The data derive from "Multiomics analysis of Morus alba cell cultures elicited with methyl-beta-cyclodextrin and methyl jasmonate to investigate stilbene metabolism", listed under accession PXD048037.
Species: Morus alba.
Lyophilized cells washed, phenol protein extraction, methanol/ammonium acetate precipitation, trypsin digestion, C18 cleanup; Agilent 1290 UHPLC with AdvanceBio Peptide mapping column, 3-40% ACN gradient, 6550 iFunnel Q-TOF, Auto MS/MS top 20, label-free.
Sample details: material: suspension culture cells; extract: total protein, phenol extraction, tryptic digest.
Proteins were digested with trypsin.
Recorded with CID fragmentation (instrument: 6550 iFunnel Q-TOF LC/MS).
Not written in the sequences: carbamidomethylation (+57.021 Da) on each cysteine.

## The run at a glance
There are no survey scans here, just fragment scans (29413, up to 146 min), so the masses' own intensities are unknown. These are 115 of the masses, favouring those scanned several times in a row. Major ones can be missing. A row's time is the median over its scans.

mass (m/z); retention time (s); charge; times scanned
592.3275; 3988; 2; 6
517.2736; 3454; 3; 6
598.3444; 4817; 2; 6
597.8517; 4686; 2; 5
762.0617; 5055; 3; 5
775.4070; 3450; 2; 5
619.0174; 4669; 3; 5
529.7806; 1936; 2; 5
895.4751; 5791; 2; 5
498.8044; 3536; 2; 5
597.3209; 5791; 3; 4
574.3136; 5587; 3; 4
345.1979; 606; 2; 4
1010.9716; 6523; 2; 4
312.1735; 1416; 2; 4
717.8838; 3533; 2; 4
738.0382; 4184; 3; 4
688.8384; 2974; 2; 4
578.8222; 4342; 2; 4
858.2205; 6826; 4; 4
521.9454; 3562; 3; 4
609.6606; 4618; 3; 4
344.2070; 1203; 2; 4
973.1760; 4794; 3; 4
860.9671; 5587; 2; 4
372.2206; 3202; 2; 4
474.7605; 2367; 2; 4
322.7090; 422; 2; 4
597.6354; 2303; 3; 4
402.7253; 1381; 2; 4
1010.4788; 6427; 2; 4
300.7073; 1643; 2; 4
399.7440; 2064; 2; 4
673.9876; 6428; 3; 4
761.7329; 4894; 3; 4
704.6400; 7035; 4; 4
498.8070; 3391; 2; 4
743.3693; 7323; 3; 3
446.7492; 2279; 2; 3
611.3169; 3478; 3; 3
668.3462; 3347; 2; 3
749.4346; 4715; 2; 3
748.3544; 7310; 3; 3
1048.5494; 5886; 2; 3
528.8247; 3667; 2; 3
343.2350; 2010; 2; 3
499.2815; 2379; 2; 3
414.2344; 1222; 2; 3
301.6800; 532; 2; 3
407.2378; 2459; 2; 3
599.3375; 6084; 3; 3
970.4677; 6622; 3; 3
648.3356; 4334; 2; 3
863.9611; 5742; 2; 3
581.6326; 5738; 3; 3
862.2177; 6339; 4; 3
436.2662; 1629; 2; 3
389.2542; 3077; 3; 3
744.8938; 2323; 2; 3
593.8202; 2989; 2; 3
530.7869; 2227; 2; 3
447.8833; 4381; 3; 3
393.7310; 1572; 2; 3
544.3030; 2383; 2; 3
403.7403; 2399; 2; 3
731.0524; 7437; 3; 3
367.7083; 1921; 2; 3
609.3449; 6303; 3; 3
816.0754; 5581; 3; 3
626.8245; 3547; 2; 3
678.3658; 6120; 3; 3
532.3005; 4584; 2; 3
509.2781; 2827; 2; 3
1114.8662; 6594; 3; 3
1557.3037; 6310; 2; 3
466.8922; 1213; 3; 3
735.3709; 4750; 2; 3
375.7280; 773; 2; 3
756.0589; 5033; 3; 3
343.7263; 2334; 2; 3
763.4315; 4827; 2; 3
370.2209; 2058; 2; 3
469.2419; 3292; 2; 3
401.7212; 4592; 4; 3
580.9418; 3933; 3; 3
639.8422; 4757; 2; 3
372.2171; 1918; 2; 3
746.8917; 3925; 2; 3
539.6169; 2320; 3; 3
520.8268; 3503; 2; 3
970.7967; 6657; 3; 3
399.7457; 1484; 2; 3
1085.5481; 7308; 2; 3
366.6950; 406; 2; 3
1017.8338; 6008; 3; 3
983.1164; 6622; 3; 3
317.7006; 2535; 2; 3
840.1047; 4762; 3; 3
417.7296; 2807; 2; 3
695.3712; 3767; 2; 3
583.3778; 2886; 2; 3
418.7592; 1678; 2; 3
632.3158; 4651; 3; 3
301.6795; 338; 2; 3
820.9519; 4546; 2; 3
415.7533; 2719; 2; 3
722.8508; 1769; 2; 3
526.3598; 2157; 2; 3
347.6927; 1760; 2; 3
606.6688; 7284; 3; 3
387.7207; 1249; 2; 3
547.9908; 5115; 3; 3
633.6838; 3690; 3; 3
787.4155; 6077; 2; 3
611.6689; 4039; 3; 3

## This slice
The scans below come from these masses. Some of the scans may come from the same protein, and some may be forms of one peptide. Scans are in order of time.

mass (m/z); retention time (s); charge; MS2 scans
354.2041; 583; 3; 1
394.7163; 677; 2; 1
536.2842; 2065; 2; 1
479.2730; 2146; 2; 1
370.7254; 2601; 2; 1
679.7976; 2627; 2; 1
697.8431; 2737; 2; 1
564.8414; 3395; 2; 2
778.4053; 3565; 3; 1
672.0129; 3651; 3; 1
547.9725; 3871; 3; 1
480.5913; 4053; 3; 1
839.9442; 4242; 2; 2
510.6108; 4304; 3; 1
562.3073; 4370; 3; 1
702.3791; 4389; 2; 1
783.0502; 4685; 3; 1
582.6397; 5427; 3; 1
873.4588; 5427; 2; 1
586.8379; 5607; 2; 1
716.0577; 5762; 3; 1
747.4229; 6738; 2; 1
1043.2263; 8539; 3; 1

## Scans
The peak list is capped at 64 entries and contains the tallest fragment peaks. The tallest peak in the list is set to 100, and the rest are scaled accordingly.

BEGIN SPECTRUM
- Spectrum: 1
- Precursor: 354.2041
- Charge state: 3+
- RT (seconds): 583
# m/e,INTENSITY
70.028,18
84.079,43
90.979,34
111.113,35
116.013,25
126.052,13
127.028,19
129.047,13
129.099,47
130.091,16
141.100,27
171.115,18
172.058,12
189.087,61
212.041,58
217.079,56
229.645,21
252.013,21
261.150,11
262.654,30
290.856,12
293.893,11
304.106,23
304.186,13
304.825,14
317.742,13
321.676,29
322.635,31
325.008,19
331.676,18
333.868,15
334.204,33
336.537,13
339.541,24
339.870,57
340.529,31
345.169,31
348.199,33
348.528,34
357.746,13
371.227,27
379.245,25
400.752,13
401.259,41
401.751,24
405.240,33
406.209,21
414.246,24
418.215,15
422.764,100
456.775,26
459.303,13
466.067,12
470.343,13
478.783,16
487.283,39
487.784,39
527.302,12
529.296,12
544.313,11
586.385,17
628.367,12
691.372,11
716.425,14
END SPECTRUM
Sequence: SESK(+43.01)KPTIK [70%] / SESKKPTIK(+43.01) [20%] / none of these [10%]
Explained peaks for the first candidate:
Imm-K-NH3: 84.079
y1-H2O: 129.099
a2: 189.087
b2: 217.079
precursor-H2O^3: 348.199
precursor-NH3^3: 348.528
y6^2: 379.245
y7-NH3^2: 414.246
y7^2: 422.764
y8^2: 487.283
y8^2 13C: 487.784
y5: 586.385

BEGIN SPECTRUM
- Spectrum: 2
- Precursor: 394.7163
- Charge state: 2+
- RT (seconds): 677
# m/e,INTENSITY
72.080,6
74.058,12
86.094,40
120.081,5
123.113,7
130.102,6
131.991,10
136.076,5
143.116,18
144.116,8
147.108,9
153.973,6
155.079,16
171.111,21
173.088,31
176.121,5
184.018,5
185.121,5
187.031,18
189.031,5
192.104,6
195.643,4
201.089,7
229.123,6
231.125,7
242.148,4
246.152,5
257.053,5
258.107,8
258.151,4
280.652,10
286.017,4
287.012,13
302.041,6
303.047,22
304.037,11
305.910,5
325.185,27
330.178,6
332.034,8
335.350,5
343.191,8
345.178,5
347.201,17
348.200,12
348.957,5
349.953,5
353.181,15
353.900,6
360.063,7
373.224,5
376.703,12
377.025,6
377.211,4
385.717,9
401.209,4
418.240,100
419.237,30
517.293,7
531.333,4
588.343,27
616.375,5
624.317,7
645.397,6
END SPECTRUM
Sequence: EAGIATAR [98%]
Explained peaks:
Imm-T: 74.058
Imm-L/I: 86.094
b2: 201.089
internal AGI: 242.148
y2: 246.152
b3: 258.107
y3-NH3: 330.178
y3: 347.201
b4-H2O: 353.181
precursor-H2O^2: 385.717
y4-NH3: 401.209
y4: 418.240
y6: 588.343

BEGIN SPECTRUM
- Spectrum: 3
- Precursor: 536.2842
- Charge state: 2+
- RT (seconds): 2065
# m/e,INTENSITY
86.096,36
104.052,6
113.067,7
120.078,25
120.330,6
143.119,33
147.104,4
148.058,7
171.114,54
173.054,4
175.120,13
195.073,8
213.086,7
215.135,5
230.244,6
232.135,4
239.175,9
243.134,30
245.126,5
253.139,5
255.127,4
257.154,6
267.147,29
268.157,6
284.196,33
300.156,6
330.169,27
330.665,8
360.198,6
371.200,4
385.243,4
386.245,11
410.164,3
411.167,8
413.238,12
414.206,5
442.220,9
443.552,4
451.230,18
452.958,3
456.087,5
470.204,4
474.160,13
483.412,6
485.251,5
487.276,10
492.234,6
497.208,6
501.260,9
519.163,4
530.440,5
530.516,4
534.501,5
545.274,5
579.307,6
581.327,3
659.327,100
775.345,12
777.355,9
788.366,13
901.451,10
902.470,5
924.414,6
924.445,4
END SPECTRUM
Sequence: AVLEPAMQGR [99%]
Explained peaks:
Imm-L/I: 86.096
Imm-M: 104.052
a2: 143.119
b2: 171.114
y1: 175.120
internal LE: 243.134
b3: 284.196
y6^2: 330.169
y3: 360.198
a4: 385.243
b4: 413.238
y8-H2O^2: 442.220
y8^2: 451.230
b6: 581.327
y6: 659.327
y7: 788.366
y8: 901.451

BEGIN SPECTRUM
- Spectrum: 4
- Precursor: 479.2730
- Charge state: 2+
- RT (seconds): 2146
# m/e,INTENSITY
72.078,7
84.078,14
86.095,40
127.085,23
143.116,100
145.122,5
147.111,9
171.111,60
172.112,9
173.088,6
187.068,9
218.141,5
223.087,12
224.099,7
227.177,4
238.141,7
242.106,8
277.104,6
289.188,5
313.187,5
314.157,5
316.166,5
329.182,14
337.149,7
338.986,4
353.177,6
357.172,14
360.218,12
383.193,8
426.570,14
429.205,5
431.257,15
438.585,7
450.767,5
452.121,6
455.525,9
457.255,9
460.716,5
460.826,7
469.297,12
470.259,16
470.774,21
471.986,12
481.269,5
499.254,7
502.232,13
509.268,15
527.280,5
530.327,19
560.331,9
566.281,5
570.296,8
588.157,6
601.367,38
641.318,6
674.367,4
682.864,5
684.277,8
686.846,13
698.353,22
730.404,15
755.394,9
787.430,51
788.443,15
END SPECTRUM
Sequence: GLGEAVAAAAK [99%]
Explained peaks:
Imm-V: 72.078
Imm-L/I: 86.095
a2: 143.116
y1: 147.111
b2: 171.111
internal GE: 187.068
y3: 289.188
internal AVAA: 313.187
a4: 329.182
b4: 357.172
y4: 360.218
y5: 431.257
y10^2: 450.767
precursor-H2O^2: 470.259
b6-H2O: 509.268
b6: 527.280
y6: 530.327
y7: 601.367
y8: 730.404
y9: 787.430

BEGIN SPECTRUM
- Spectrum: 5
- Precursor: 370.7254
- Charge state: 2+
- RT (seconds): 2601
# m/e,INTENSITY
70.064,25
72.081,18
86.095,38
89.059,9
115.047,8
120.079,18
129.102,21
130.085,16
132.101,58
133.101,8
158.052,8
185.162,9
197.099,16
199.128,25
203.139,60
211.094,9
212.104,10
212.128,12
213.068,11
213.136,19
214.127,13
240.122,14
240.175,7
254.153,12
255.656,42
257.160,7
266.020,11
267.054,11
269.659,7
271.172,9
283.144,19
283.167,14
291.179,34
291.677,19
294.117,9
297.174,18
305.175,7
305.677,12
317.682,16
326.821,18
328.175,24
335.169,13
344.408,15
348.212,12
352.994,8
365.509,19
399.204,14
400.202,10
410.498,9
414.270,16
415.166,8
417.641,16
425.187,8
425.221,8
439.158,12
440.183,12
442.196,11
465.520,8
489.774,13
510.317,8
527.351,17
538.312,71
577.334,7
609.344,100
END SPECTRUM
Sequence: GRNPLAL [90%]
Explained peaks:
Imm-P: 70.064
Imm-L/I: 86.095
y1: 132.101
y2: 203.139
b2: 214.127
b5^2: 269.659
b6^2: 305.175
b3: 328.175
b4: 425.221
b5: 538.312
b6: 609.344

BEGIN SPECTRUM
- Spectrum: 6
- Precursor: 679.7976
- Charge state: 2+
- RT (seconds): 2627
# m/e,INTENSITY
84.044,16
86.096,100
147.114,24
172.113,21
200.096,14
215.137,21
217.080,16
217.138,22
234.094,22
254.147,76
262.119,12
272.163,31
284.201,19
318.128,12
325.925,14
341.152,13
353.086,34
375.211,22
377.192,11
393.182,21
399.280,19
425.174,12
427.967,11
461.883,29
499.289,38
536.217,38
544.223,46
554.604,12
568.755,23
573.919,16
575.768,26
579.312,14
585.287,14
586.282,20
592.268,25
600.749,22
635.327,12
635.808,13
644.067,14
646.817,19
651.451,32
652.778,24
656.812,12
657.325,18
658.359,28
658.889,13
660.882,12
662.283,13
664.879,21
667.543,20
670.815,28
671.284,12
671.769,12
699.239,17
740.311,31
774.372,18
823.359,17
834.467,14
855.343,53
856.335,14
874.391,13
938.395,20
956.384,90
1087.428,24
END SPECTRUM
Sequence: ASIMTDGFNSCR [99%]
Explained peaks:
Imm-L/I: 86.096
b3-H2O: 254.147
b3: 272.163
y2-NH3: 318.128
y4: 536.217
y9^2: 544.223
y10^2: 600.749
precursor-NH3^2: 671.284
y6: 740.311
b8: 823.359
y7: 855.343
y8-H2O: 938.395
y8: 956.384
y9: 1087.428

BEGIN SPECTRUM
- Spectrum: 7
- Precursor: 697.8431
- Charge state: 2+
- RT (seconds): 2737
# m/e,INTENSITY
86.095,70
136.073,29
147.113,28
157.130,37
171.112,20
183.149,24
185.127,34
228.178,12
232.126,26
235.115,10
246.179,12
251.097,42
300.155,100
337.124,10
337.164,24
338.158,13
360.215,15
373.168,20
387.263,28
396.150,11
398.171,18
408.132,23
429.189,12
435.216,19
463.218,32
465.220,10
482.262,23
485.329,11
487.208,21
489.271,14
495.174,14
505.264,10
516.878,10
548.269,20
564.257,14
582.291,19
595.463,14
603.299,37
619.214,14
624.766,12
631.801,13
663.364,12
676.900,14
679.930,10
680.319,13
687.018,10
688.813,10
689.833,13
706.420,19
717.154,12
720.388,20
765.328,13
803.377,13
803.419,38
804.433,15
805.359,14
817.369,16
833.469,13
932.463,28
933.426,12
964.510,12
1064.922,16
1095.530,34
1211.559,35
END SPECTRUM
Sequence: ALDYESINENVK [99%]
Explained peaks:
Imm-L/I: 86.095
Imm-Y: 136.073
y1: 147.113
b2: 185.127
y2: 246.179
b3: 300.155
b4: 463.218
y4: 489.271
internal DYES: 495.174
y9^2: 548.269
y5: 603.299
y7: 803.419
y8: 932.463
y9: 1095.530

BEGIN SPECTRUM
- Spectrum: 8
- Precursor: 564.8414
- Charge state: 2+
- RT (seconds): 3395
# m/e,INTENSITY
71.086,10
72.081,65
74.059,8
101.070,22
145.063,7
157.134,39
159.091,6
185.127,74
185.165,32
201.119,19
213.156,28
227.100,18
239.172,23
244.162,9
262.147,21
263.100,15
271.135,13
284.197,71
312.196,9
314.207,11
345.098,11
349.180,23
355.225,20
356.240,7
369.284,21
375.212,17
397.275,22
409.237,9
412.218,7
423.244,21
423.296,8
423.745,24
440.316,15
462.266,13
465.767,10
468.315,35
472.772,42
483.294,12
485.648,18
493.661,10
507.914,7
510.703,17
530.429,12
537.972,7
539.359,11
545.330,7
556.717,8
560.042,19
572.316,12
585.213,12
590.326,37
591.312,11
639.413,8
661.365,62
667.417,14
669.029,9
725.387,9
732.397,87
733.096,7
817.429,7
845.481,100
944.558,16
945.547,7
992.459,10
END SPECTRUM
Sequence: ALVIAAQLSSR [99%]
Explained peaks:
Imm-V: 72.081
Imm-Q: 101.070
a2: 157.134
b2: 185.127
y2: 262.147
b3: 284.197
y3: 349.180
a4: 369.284
b4: 397.275
y8^2: 423.244
y4: 462.266
b5: 468.315
y9^2: 472.772
b6: 539.359
y5-H2O: 572.316
y5: 590.326
a7: 639.413
y6: 661.365
b7: 667.417
y7: 732.397
y8: 845.481
y9: 944.558

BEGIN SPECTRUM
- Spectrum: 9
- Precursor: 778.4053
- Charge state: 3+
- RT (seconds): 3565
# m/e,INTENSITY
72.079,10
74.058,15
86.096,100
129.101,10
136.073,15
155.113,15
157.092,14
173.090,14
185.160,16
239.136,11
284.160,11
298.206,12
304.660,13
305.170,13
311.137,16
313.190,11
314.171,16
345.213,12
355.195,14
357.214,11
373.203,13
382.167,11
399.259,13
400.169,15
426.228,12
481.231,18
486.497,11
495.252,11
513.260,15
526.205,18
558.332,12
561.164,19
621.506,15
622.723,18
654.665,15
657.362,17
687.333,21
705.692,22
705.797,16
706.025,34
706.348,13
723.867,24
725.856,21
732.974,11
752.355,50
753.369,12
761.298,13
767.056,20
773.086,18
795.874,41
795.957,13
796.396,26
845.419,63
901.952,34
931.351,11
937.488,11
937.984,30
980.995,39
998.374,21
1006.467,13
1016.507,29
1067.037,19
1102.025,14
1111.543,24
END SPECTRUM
Sequence: LSTASAIVSGTVLGTHDDNRYR [90%]
Explained peaks:
Imm-V: 72.079
Imm-L/I: 86.096
Imm-Y: 136.073
internal TA: 173.090
y3-NH3^2: 239.136
b3-H2O: 284.160
a4: 345.213
b4-H2O: 355.195
internal IVSG: 357.214
b4: 373.203
b6-H2O: 513.260
y12^2: 723.867
y13^2: 752.355
y14^2: 795.874
y15^2: 845.419
y16^2: 901.952
y17^2: 937.488
y18^2: 980.995
y19^2: 1016.507
y20^2: 1067.037
y21-NH3^2: 1102.025

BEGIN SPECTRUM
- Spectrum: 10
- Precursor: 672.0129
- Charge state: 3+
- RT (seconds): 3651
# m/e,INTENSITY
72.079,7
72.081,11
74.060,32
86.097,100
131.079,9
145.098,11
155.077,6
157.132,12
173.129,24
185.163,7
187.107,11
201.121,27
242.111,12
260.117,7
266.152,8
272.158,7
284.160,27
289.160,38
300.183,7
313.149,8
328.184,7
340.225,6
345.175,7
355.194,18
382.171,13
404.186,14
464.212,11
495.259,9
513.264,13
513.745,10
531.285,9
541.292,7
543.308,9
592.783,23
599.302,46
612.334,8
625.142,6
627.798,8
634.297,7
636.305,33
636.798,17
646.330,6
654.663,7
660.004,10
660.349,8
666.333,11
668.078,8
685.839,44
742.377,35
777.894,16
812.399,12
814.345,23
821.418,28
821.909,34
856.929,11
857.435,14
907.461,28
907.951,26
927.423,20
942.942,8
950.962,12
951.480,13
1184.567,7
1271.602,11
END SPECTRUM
Compared with scan 9, this peptide measures about 319.18 Da lighter. Moved by the same mass, divided by the ion's charge: scan 9's y15^2 to 685.839 (y13^2 here), y16^2 to 742.377 (y14^2 here), y17^2 to 777.894 (y15^2 here), y18^2 to 821.418 (y16^2 here), y19^2 to 856.929 (y17^2 here).
Sequence: LSTASAIVSGTVLGTHDDNR [99%]
Explained peaks:
Imm-V: 72.081
Imm-T: 74.060
Imm-L/I: 86.097
a2: 173.129
internal VS: 187.107
b2: 201.121
y4^2: 260.117
internal SAI: 272.158
b3-H2O: 284.160
y2: 289.160
internal VSGT: 345.175
b4-H2O: 355.194
y3: 404.186
y8^2: 464.212
b6-H2O: 513.264
y9^2: 513.745
b6: 531.285
y11^2: 592.783
y12-NH3^2: 627.798
y12^2: 636.305
precursor-NH3^3: 666.333
y13^2: 685.839
y14^2: 742.377
y15^2: 777.894
y16-H2O^2: 812.399
y7: 814.345
y16^2: 821.418
y17^2: 856.929
y17^2 13C: 857.435
y18^2: 907.461
y8: 927.423
y19^2: 950.962
y11: 1184.567
y12: 1271.602

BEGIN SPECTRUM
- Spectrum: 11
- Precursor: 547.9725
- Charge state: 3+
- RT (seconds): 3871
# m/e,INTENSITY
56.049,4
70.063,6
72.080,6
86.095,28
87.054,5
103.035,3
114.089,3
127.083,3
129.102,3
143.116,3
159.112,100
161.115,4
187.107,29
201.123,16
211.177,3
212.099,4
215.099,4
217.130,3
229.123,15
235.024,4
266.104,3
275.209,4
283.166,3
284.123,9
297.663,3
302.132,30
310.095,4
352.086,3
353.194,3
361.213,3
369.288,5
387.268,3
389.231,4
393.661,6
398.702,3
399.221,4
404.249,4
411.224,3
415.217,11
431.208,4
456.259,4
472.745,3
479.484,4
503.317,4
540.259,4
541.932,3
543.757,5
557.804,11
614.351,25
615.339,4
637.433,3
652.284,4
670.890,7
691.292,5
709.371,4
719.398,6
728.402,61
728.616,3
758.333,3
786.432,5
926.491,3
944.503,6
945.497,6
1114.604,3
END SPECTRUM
Sequence: SVDILGLGTGPEVEKK [99%]
Explained peaks:
Imm-P: 70.063
Imm-V: 72.080
Imm-L/I: 86.095
y1-H2O: 129.102
a2: 159.112
b2: 187.107
y2: 275.209
b3-H2O: 284.123
b3: 302.132
internal DILG: 399.221
y3: 404.249
b4: 415.217
y4: 503.317
y11^2: 557.804
y12^2: 614.351
y5-NH3: 615.339
y13^2: 670.890
y14-H2O^2: 719.398
y14^2: 728.402
y7: 786.432
y9-H2O: 926.491
y9: 944.503
y11: 1114.604

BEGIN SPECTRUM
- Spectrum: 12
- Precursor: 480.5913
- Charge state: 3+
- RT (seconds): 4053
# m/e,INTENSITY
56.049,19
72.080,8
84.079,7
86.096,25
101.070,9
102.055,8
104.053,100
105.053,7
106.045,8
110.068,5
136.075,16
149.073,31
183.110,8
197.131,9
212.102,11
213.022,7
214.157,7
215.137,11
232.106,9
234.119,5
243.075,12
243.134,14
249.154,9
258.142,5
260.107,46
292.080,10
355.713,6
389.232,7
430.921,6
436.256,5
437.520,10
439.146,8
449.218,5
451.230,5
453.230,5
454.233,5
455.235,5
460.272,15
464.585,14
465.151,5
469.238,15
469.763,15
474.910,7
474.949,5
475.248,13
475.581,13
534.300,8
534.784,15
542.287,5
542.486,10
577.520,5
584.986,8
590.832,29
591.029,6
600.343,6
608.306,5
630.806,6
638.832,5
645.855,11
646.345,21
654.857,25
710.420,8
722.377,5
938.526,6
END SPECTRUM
Sequence: MQLEVELHALEK [99%]
Explained peaks:
Imm-V: 72.080
Imm-K-NH3: 84.079
Imm-L/I: 86.096
Imm-Q: 101.070
Imm-E: 102.055
Imm-M: 104.053
internal LE-CO: 215.137
internal LE: 243.134
y2-H2O: 258.142
b2: 260.107
y6^2: 355.713
y3: 389.232
internal ELHA: 451.230
y4: 460.272
y8^2: 469.763
precursor-NH3^3: 474.910
y9^2: 534.300
y10^2: 590.832
y11-H2O^2: 645.855
y11-NH3^2: 646.345
y11^2: 654.857
y6: 710.420
y8: 938.526

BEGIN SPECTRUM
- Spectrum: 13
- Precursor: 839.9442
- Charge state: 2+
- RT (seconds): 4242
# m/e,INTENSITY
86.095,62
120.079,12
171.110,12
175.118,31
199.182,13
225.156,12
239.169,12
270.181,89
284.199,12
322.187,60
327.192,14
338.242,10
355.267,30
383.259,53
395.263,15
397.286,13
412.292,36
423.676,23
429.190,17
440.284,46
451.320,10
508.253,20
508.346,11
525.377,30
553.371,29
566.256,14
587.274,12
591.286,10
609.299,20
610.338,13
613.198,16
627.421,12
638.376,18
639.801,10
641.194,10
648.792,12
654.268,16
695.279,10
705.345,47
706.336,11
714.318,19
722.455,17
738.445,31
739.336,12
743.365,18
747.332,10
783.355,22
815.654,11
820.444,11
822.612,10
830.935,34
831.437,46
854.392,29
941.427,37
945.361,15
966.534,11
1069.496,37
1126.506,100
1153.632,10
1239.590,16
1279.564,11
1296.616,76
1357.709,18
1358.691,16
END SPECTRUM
Sequence: VGLIGLGQSASSTADFR [99%]
Explained peaks:
Imm-L/I: 86.095
Imm-F: 120.079
internal GL: 171.110
y1: 175.118
b3: 270.181
y2: 322.187
a4: 355.267
b4: 383.259
a5: 412.292
b5: 440.284
y4: 508.253
b6: 553.371
y5-H2O: 591.286
y5: 609.299
y13-H2O^2: 639.801
y14^2: 705.345
b8: 738.445
y7: 783.355
precursor-H2O^2: 830.935
precursor-NH3^2: 831.437
y8: 854.392
y9: 941.427
b11-NH3: 966.534
y10: 1069.496
y11: 1126.506
b13-H2O: 1153.632
y12: 1239.590
y13-NH3: 1279.564
y13: 1296.616
b15: 1357.709

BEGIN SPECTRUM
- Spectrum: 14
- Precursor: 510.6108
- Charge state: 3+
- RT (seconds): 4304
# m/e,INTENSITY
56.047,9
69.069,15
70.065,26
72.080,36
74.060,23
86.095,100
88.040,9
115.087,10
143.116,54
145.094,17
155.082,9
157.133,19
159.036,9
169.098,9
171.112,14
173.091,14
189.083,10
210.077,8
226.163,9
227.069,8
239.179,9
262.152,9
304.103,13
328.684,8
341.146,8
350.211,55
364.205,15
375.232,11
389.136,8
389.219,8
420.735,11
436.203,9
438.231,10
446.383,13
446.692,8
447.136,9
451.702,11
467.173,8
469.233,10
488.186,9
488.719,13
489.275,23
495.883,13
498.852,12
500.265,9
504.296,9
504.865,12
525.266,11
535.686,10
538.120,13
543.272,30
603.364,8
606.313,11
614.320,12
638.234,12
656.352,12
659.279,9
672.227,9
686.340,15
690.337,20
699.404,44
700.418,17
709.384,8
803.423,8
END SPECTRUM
Sequence: TAAEGLLALAQNETK [90%]
Explained peaks:
y1^2: 74.060
Imm-L/I: 86.095
a2: 145.094
b2-H2O: 155.082
b2: 173.091
b6-H2O: 525.266
b6: 543.272
b7: 656.352
y6: 690.337
b8-H2O: 709.384
y7: 803.423

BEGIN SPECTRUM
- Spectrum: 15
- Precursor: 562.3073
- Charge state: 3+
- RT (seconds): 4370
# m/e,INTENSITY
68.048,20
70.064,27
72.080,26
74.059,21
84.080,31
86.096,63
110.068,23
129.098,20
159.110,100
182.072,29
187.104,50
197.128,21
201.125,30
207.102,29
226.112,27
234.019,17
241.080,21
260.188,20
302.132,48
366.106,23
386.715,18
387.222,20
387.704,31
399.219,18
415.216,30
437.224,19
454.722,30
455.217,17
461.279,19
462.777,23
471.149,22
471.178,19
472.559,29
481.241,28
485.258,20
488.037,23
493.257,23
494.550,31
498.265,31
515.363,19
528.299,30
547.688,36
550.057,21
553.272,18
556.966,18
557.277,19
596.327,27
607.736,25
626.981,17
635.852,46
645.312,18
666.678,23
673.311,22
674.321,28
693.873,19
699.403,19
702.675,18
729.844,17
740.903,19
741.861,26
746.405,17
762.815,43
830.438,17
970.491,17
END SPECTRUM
Sequence: unknown

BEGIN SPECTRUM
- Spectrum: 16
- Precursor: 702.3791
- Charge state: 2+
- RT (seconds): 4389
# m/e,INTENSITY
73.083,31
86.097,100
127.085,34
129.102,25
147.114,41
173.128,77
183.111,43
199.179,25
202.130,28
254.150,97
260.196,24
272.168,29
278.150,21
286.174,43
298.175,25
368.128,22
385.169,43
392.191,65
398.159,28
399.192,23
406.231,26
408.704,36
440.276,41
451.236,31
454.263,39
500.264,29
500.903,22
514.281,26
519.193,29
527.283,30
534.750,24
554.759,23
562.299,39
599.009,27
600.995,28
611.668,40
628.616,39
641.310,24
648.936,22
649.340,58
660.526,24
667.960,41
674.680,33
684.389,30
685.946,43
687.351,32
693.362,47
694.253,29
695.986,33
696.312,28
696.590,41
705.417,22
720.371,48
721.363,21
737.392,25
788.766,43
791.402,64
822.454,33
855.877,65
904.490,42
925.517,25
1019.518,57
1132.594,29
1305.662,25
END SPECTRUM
Sequence: VTALDLAASGINMK [99%]
Explained peaks:
Imm-L/I: 86.097
y1-H2O: 129.102
y1: 147.114
a2: 173.128
b2-H2O: 183.111
b3-H2O: 254.150
y2: 278.150
internal TAL: 286.174
y3: 392.191
b5: 500.264
y5: 562.299
y6: 649.340
b7: 684.389
precursor-H2O^2: 693.362
y7: 720.371
y8: 791.402
y9: 904.490
y10: 1019.518
y11: 1132.594

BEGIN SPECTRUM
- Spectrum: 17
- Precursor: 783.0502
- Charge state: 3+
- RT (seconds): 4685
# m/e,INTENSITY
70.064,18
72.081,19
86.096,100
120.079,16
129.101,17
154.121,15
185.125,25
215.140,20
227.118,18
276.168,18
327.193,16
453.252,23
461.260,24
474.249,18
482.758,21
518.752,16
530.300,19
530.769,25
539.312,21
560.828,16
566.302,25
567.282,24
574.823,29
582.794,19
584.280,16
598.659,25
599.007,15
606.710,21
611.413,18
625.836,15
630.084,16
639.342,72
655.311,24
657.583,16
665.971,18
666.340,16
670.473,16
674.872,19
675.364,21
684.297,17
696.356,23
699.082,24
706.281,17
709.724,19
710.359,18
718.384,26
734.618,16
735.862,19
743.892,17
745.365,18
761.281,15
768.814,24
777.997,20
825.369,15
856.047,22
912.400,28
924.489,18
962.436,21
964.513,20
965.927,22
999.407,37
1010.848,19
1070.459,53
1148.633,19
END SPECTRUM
Sequence: no peptide assigned

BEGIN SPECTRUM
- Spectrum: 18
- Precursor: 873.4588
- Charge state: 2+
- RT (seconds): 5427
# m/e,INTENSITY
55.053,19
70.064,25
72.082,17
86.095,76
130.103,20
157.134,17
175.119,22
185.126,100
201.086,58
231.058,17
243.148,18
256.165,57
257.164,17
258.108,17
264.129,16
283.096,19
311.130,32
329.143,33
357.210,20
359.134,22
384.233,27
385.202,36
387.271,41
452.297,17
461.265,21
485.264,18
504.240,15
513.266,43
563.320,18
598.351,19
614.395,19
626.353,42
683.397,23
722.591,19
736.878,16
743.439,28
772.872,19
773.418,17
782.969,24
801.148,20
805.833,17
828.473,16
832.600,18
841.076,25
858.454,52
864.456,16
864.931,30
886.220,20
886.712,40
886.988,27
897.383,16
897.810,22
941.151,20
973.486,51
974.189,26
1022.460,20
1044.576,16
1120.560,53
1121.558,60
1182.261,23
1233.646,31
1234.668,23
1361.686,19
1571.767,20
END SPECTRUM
Sequence: ALAEQLFDDENLLVR [99%]
Explained peaks:
Imm-V: 72.082
Imm-L/I: 86.095
a2: 157.134
y1: 175.119
b2: 185.126
internal AE: 201.086
b3: 256.165
y2-NH3: 257.164
internal EQ: 258.108
internal AEQ: 329.143
a4: 357.210
b4: 385.202
y3: 387.271
b5: 513.266
a6: 598.351
y5: 614.395
b6: 626.353
y12-H2O^2: 736.878
y6: 743.439
y13-NH3^2: 772.872
b7: 773.418
y7: 858.454
precursor-H2O^2: 864.456
precursor-NH3^2: 864.931
y8: 973.486
y9: 1120.560
y9 13C: 1121.558
y10: 1233.646
y11: 1361.686
b14: 1571.767

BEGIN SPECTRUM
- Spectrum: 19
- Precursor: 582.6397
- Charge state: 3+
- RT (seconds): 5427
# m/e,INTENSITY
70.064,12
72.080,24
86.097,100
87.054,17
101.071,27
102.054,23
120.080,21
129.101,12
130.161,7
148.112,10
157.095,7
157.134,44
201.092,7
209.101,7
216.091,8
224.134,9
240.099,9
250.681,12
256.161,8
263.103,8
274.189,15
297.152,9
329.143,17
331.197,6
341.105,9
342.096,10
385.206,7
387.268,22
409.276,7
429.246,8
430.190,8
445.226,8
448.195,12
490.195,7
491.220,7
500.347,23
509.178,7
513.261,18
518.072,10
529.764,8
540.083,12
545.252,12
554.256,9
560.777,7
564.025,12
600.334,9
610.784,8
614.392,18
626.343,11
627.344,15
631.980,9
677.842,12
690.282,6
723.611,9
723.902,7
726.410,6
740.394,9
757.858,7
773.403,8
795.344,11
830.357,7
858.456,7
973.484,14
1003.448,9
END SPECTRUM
Same neutral mass as scan 18, in a different charge state and at about the same time. Recurring here: scan 18's b4, b5, b6, b7, y3, y5, y7 and y8.
Sequence: ALAEQLFDDENLLVR [99%]
Explained peaks:
Imm-V: 72.080
Imm-L/I: 86.097
Imm-N: 87.054
Imm-E: 102.054
Imm-F: 120.080
a2: 157.134
y4^2: 250.681
b3: 256.161
y2: 274.189
internal AEQ: 329.143
b4: 385.206
y3: 387.268
y4: 500.347
b5: 513.261
y9^2: 560.777
y5: 614.392
b6: 626.343
y6-NH3: 726.410
b7: 773.403
y7: 858.456
y8: 973.484
b9: 1003.448

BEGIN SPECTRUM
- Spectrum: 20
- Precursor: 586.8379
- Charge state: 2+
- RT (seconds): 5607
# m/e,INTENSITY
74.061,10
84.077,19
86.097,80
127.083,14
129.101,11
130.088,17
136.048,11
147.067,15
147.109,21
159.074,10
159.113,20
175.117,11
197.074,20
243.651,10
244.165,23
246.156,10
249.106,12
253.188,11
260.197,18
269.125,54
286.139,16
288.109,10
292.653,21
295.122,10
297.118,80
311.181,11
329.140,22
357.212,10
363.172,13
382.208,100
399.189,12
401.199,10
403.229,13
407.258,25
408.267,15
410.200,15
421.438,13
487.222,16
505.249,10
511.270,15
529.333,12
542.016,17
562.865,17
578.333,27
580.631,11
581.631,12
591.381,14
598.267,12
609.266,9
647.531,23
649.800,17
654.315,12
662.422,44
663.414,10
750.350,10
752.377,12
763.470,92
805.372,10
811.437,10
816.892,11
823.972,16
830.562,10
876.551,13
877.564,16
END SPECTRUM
Sequence: (-17.03)-QGGAITAALFLK [99%]
Explained peaks:
Imm-L/I: 86.097
y1-H2O: 129.101
y1-NH3: 130.088
y2: 260.197
a4: 269.125
b4: 297.118
internal AITA: 357.212
a5: 382.208
internal AALF: 403.229
y3: 407.258
b5: 410.200
y5: 591.381
y6: 662.422
y7: 763.470
y8: 876.551

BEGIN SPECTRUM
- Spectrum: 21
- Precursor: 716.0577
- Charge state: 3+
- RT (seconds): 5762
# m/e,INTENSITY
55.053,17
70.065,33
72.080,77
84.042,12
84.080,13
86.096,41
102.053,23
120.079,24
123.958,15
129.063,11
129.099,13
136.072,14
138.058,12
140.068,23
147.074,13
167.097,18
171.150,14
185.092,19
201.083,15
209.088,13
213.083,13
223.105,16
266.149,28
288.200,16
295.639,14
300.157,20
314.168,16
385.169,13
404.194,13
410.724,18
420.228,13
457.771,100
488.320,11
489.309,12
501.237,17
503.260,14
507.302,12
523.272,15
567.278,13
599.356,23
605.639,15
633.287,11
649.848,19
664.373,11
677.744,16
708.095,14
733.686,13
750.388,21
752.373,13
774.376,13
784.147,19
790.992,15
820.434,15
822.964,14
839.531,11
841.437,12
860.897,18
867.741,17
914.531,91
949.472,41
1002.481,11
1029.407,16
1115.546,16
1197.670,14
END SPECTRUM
Sequence: FQQVFVAEPSVPDTISILR [90%]
Explained peaks:
Imm-P: 70.065
Imm-V: 72.080
Imm-L/I: 86.096
Imm-F: 120.079
internal PS: 185.092
y2: 288.200
internal VAE: 300.157
internal AEPS: 385.169
b3: 404.194
y8^2: 457.771
y4: 488.320
b4: 503.260
y9^2: 507.302
y11^2: 599.356
b7: 820.434
y8: 914.531
b8: 949.472
b10-H2O: 1115.546
y11: 1197.670

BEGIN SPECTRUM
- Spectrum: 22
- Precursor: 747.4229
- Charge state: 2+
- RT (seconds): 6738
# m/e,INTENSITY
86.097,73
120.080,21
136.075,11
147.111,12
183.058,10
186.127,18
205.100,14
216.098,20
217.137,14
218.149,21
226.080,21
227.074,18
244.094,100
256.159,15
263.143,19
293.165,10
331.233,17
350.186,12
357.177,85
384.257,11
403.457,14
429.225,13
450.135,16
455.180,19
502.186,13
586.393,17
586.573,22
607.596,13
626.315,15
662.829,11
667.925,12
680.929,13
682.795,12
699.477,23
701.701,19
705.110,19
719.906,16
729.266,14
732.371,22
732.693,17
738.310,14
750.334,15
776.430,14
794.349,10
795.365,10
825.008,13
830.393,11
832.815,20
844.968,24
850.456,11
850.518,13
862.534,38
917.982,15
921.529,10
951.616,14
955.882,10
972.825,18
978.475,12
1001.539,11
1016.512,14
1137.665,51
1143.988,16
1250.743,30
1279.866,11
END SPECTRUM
Sequence: NEIFQYLALALAK [99%]
Explained peaks:
Imm-L/I: 86.097
Imm-F: 120.080
Imm-Y: 136.075
y1: 147.111
a2: 216.098
y2: 218.149
b2-H2O: 226.080
b2: 244.094
y3: 331.233
b3: 357.177
y4-H2O: 384.257
y6: 586.393
y7: 699.477
b6: 795.365
y8: 862.534
y10: 1137.665
y11: 1250.743

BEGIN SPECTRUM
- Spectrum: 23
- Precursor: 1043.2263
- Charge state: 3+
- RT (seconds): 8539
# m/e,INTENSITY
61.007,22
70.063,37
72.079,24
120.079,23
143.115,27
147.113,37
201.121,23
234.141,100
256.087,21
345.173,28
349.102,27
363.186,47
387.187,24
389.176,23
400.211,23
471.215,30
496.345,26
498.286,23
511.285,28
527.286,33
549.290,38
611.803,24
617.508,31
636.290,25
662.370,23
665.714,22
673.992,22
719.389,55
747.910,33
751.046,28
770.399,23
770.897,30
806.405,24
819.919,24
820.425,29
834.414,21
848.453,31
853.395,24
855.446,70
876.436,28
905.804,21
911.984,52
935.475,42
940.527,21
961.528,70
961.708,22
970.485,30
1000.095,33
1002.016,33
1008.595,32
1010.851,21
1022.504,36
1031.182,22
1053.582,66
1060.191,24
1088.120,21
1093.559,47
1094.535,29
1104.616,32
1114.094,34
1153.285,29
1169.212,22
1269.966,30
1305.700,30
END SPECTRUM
Sequence: GLGEAVAAAAK(+43.01)AAQSAEVAIVLASSEGLSVESK [35%] / (+43.01)-GLGEAVAAAAKAAQSAEVAIVLASSEGLSVESK [15%] / none of these [50%]
Explained peaks for the first candidate:
Imm-V: 72.079
a2: 143.115
y1: 147.113
y2: 234.141
y3-H2O: 345.173
y3: 363.186
internal SAEV: 387.187
b6: 527.286
y5: 549.290
y6: 662.370
y7: 719.389
b17^2: 770.399
b17^2 13C: 770.897
b18^2: 819.919
b18^2 13C: 820.425
y8: 848.453
b19^2: 855.446
b20^2: 911.984
y9: 935.475
b21^2: 961.528
y10: 1022.504
b12: 1053.582
y13: 1305.700

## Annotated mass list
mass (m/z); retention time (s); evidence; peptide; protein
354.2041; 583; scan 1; SESK(+43.01)KPTIK (site uncertain); Leucine aminopeptidase 3 (W9RX96)
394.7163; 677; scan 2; EAGIATAR; Chaperone protein (W9RSC3)
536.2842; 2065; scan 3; AVLEPAMQGR; DEAD-box ATP-dependent RNA helicase 53 (W9T057)
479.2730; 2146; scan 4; GLGEAVAAAAK; Leucine aminopeptidase 3 (W9RX96)
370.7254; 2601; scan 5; GRNPLAL; DEAD-box ATP-dependent RNA helicase 53 (W9T057)
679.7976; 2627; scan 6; ASIMTDGFNSCR; Glutamate--glyoxylate aminotransferase 2 (W9RCI8)
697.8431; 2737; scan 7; ALDYESINENVK; Glutamate--glyoxylate aminotransferase 2 (W9RCI8)
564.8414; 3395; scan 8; ALVIAAQLSSR; Chaperone protein (W9RSC3)
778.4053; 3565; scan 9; LSTASAIVSGTVLGTHDDNRYR; Leucine aminopeptidase 3 (W9RX96)
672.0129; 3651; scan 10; LSTASAIVSGTVLGTHDDNR; Leucine aminopeptidase 3 (W9RX96)
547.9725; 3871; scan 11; SVDILGLGTGPEVEKK; Leucine aminopeptidase 3 (W9RX96)
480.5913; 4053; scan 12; MQLEVELHALEK; Chaperone protein (W9RSC3)
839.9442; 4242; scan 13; VGLIGLGQSASSTADFR; Leucine aminopeptidase 3 (W9RX96)
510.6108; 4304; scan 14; TAAEGLLALAQNETK; EFTS
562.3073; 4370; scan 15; not assigned; -
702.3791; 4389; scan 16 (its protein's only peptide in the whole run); VTALDLAASGINMK; (S)-hydroxynitrile lyase (W9QGW4) (rests on one peptide)
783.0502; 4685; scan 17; not assigned; -
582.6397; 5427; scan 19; ALAEQLFDDENLLVR; Chaperone protein (W9RSC3)
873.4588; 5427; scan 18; ALAEQLFDDENLLVR; Chaperone protein (W9RSC3)
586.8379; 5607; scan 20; (-17.03)-QGGAITAALFLK; Leucine aminopeptidase 3 (W9RX96)
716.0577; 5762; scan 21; FQQVFVAEPSVPDTISILR; Chaperone protein (W9RSC3)
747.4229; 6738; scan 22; NEIFQYLALALAK; EFTS
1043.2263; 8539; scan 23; GLGEAVAAAAK(+43.01)AAQSAEVAIVLASSEGLSVESK (only a guess); Leucine aminopeptidase 3 (W9RX96), if the peptide is right

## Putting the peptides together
- Scans 1, 4, 9, 10, 11, 13 and 20: 7 peptides of Leucine aminopeptidase 3 (L484_002874, W9RX96, Morus notabilis). These scans cover residues 155-182, 205-251 and 525-536 of its 579 residues. Scan 23 may belong here too.
- Scans 2, 8, 12, 18, 19 and 21: 5 peptides of Chaperone protein (L484_004713, W9RSC3, Morus notabilis). These scans cover residues 130-137, 335-353, 371-381, 422-433 and 618-632 of its 911 residues.
- Scans 3 and 5: 2 peptides of DEAD-box ATP-dependent RNA helicase 53 (L484_017721, W9T057, Morus notabilis). These scans cover residues 131-140 and 174-180 of its 702 residues.
- Scans 6 and 7: 2 peptides of Glutamate--glyoxylate aminotransferase 2 (L484_027698, W9RCI8, Morus notabilis). These scans cover residues 5-16 and 367-378 of its 481 residues.
- Scans 14 and 22: 2 peptides of Elongation factor Ts, mitochondrial (EFTS, W9S906, Morus notabilis). These scans cover residues 128-142 and 158-170 of its 386 residues.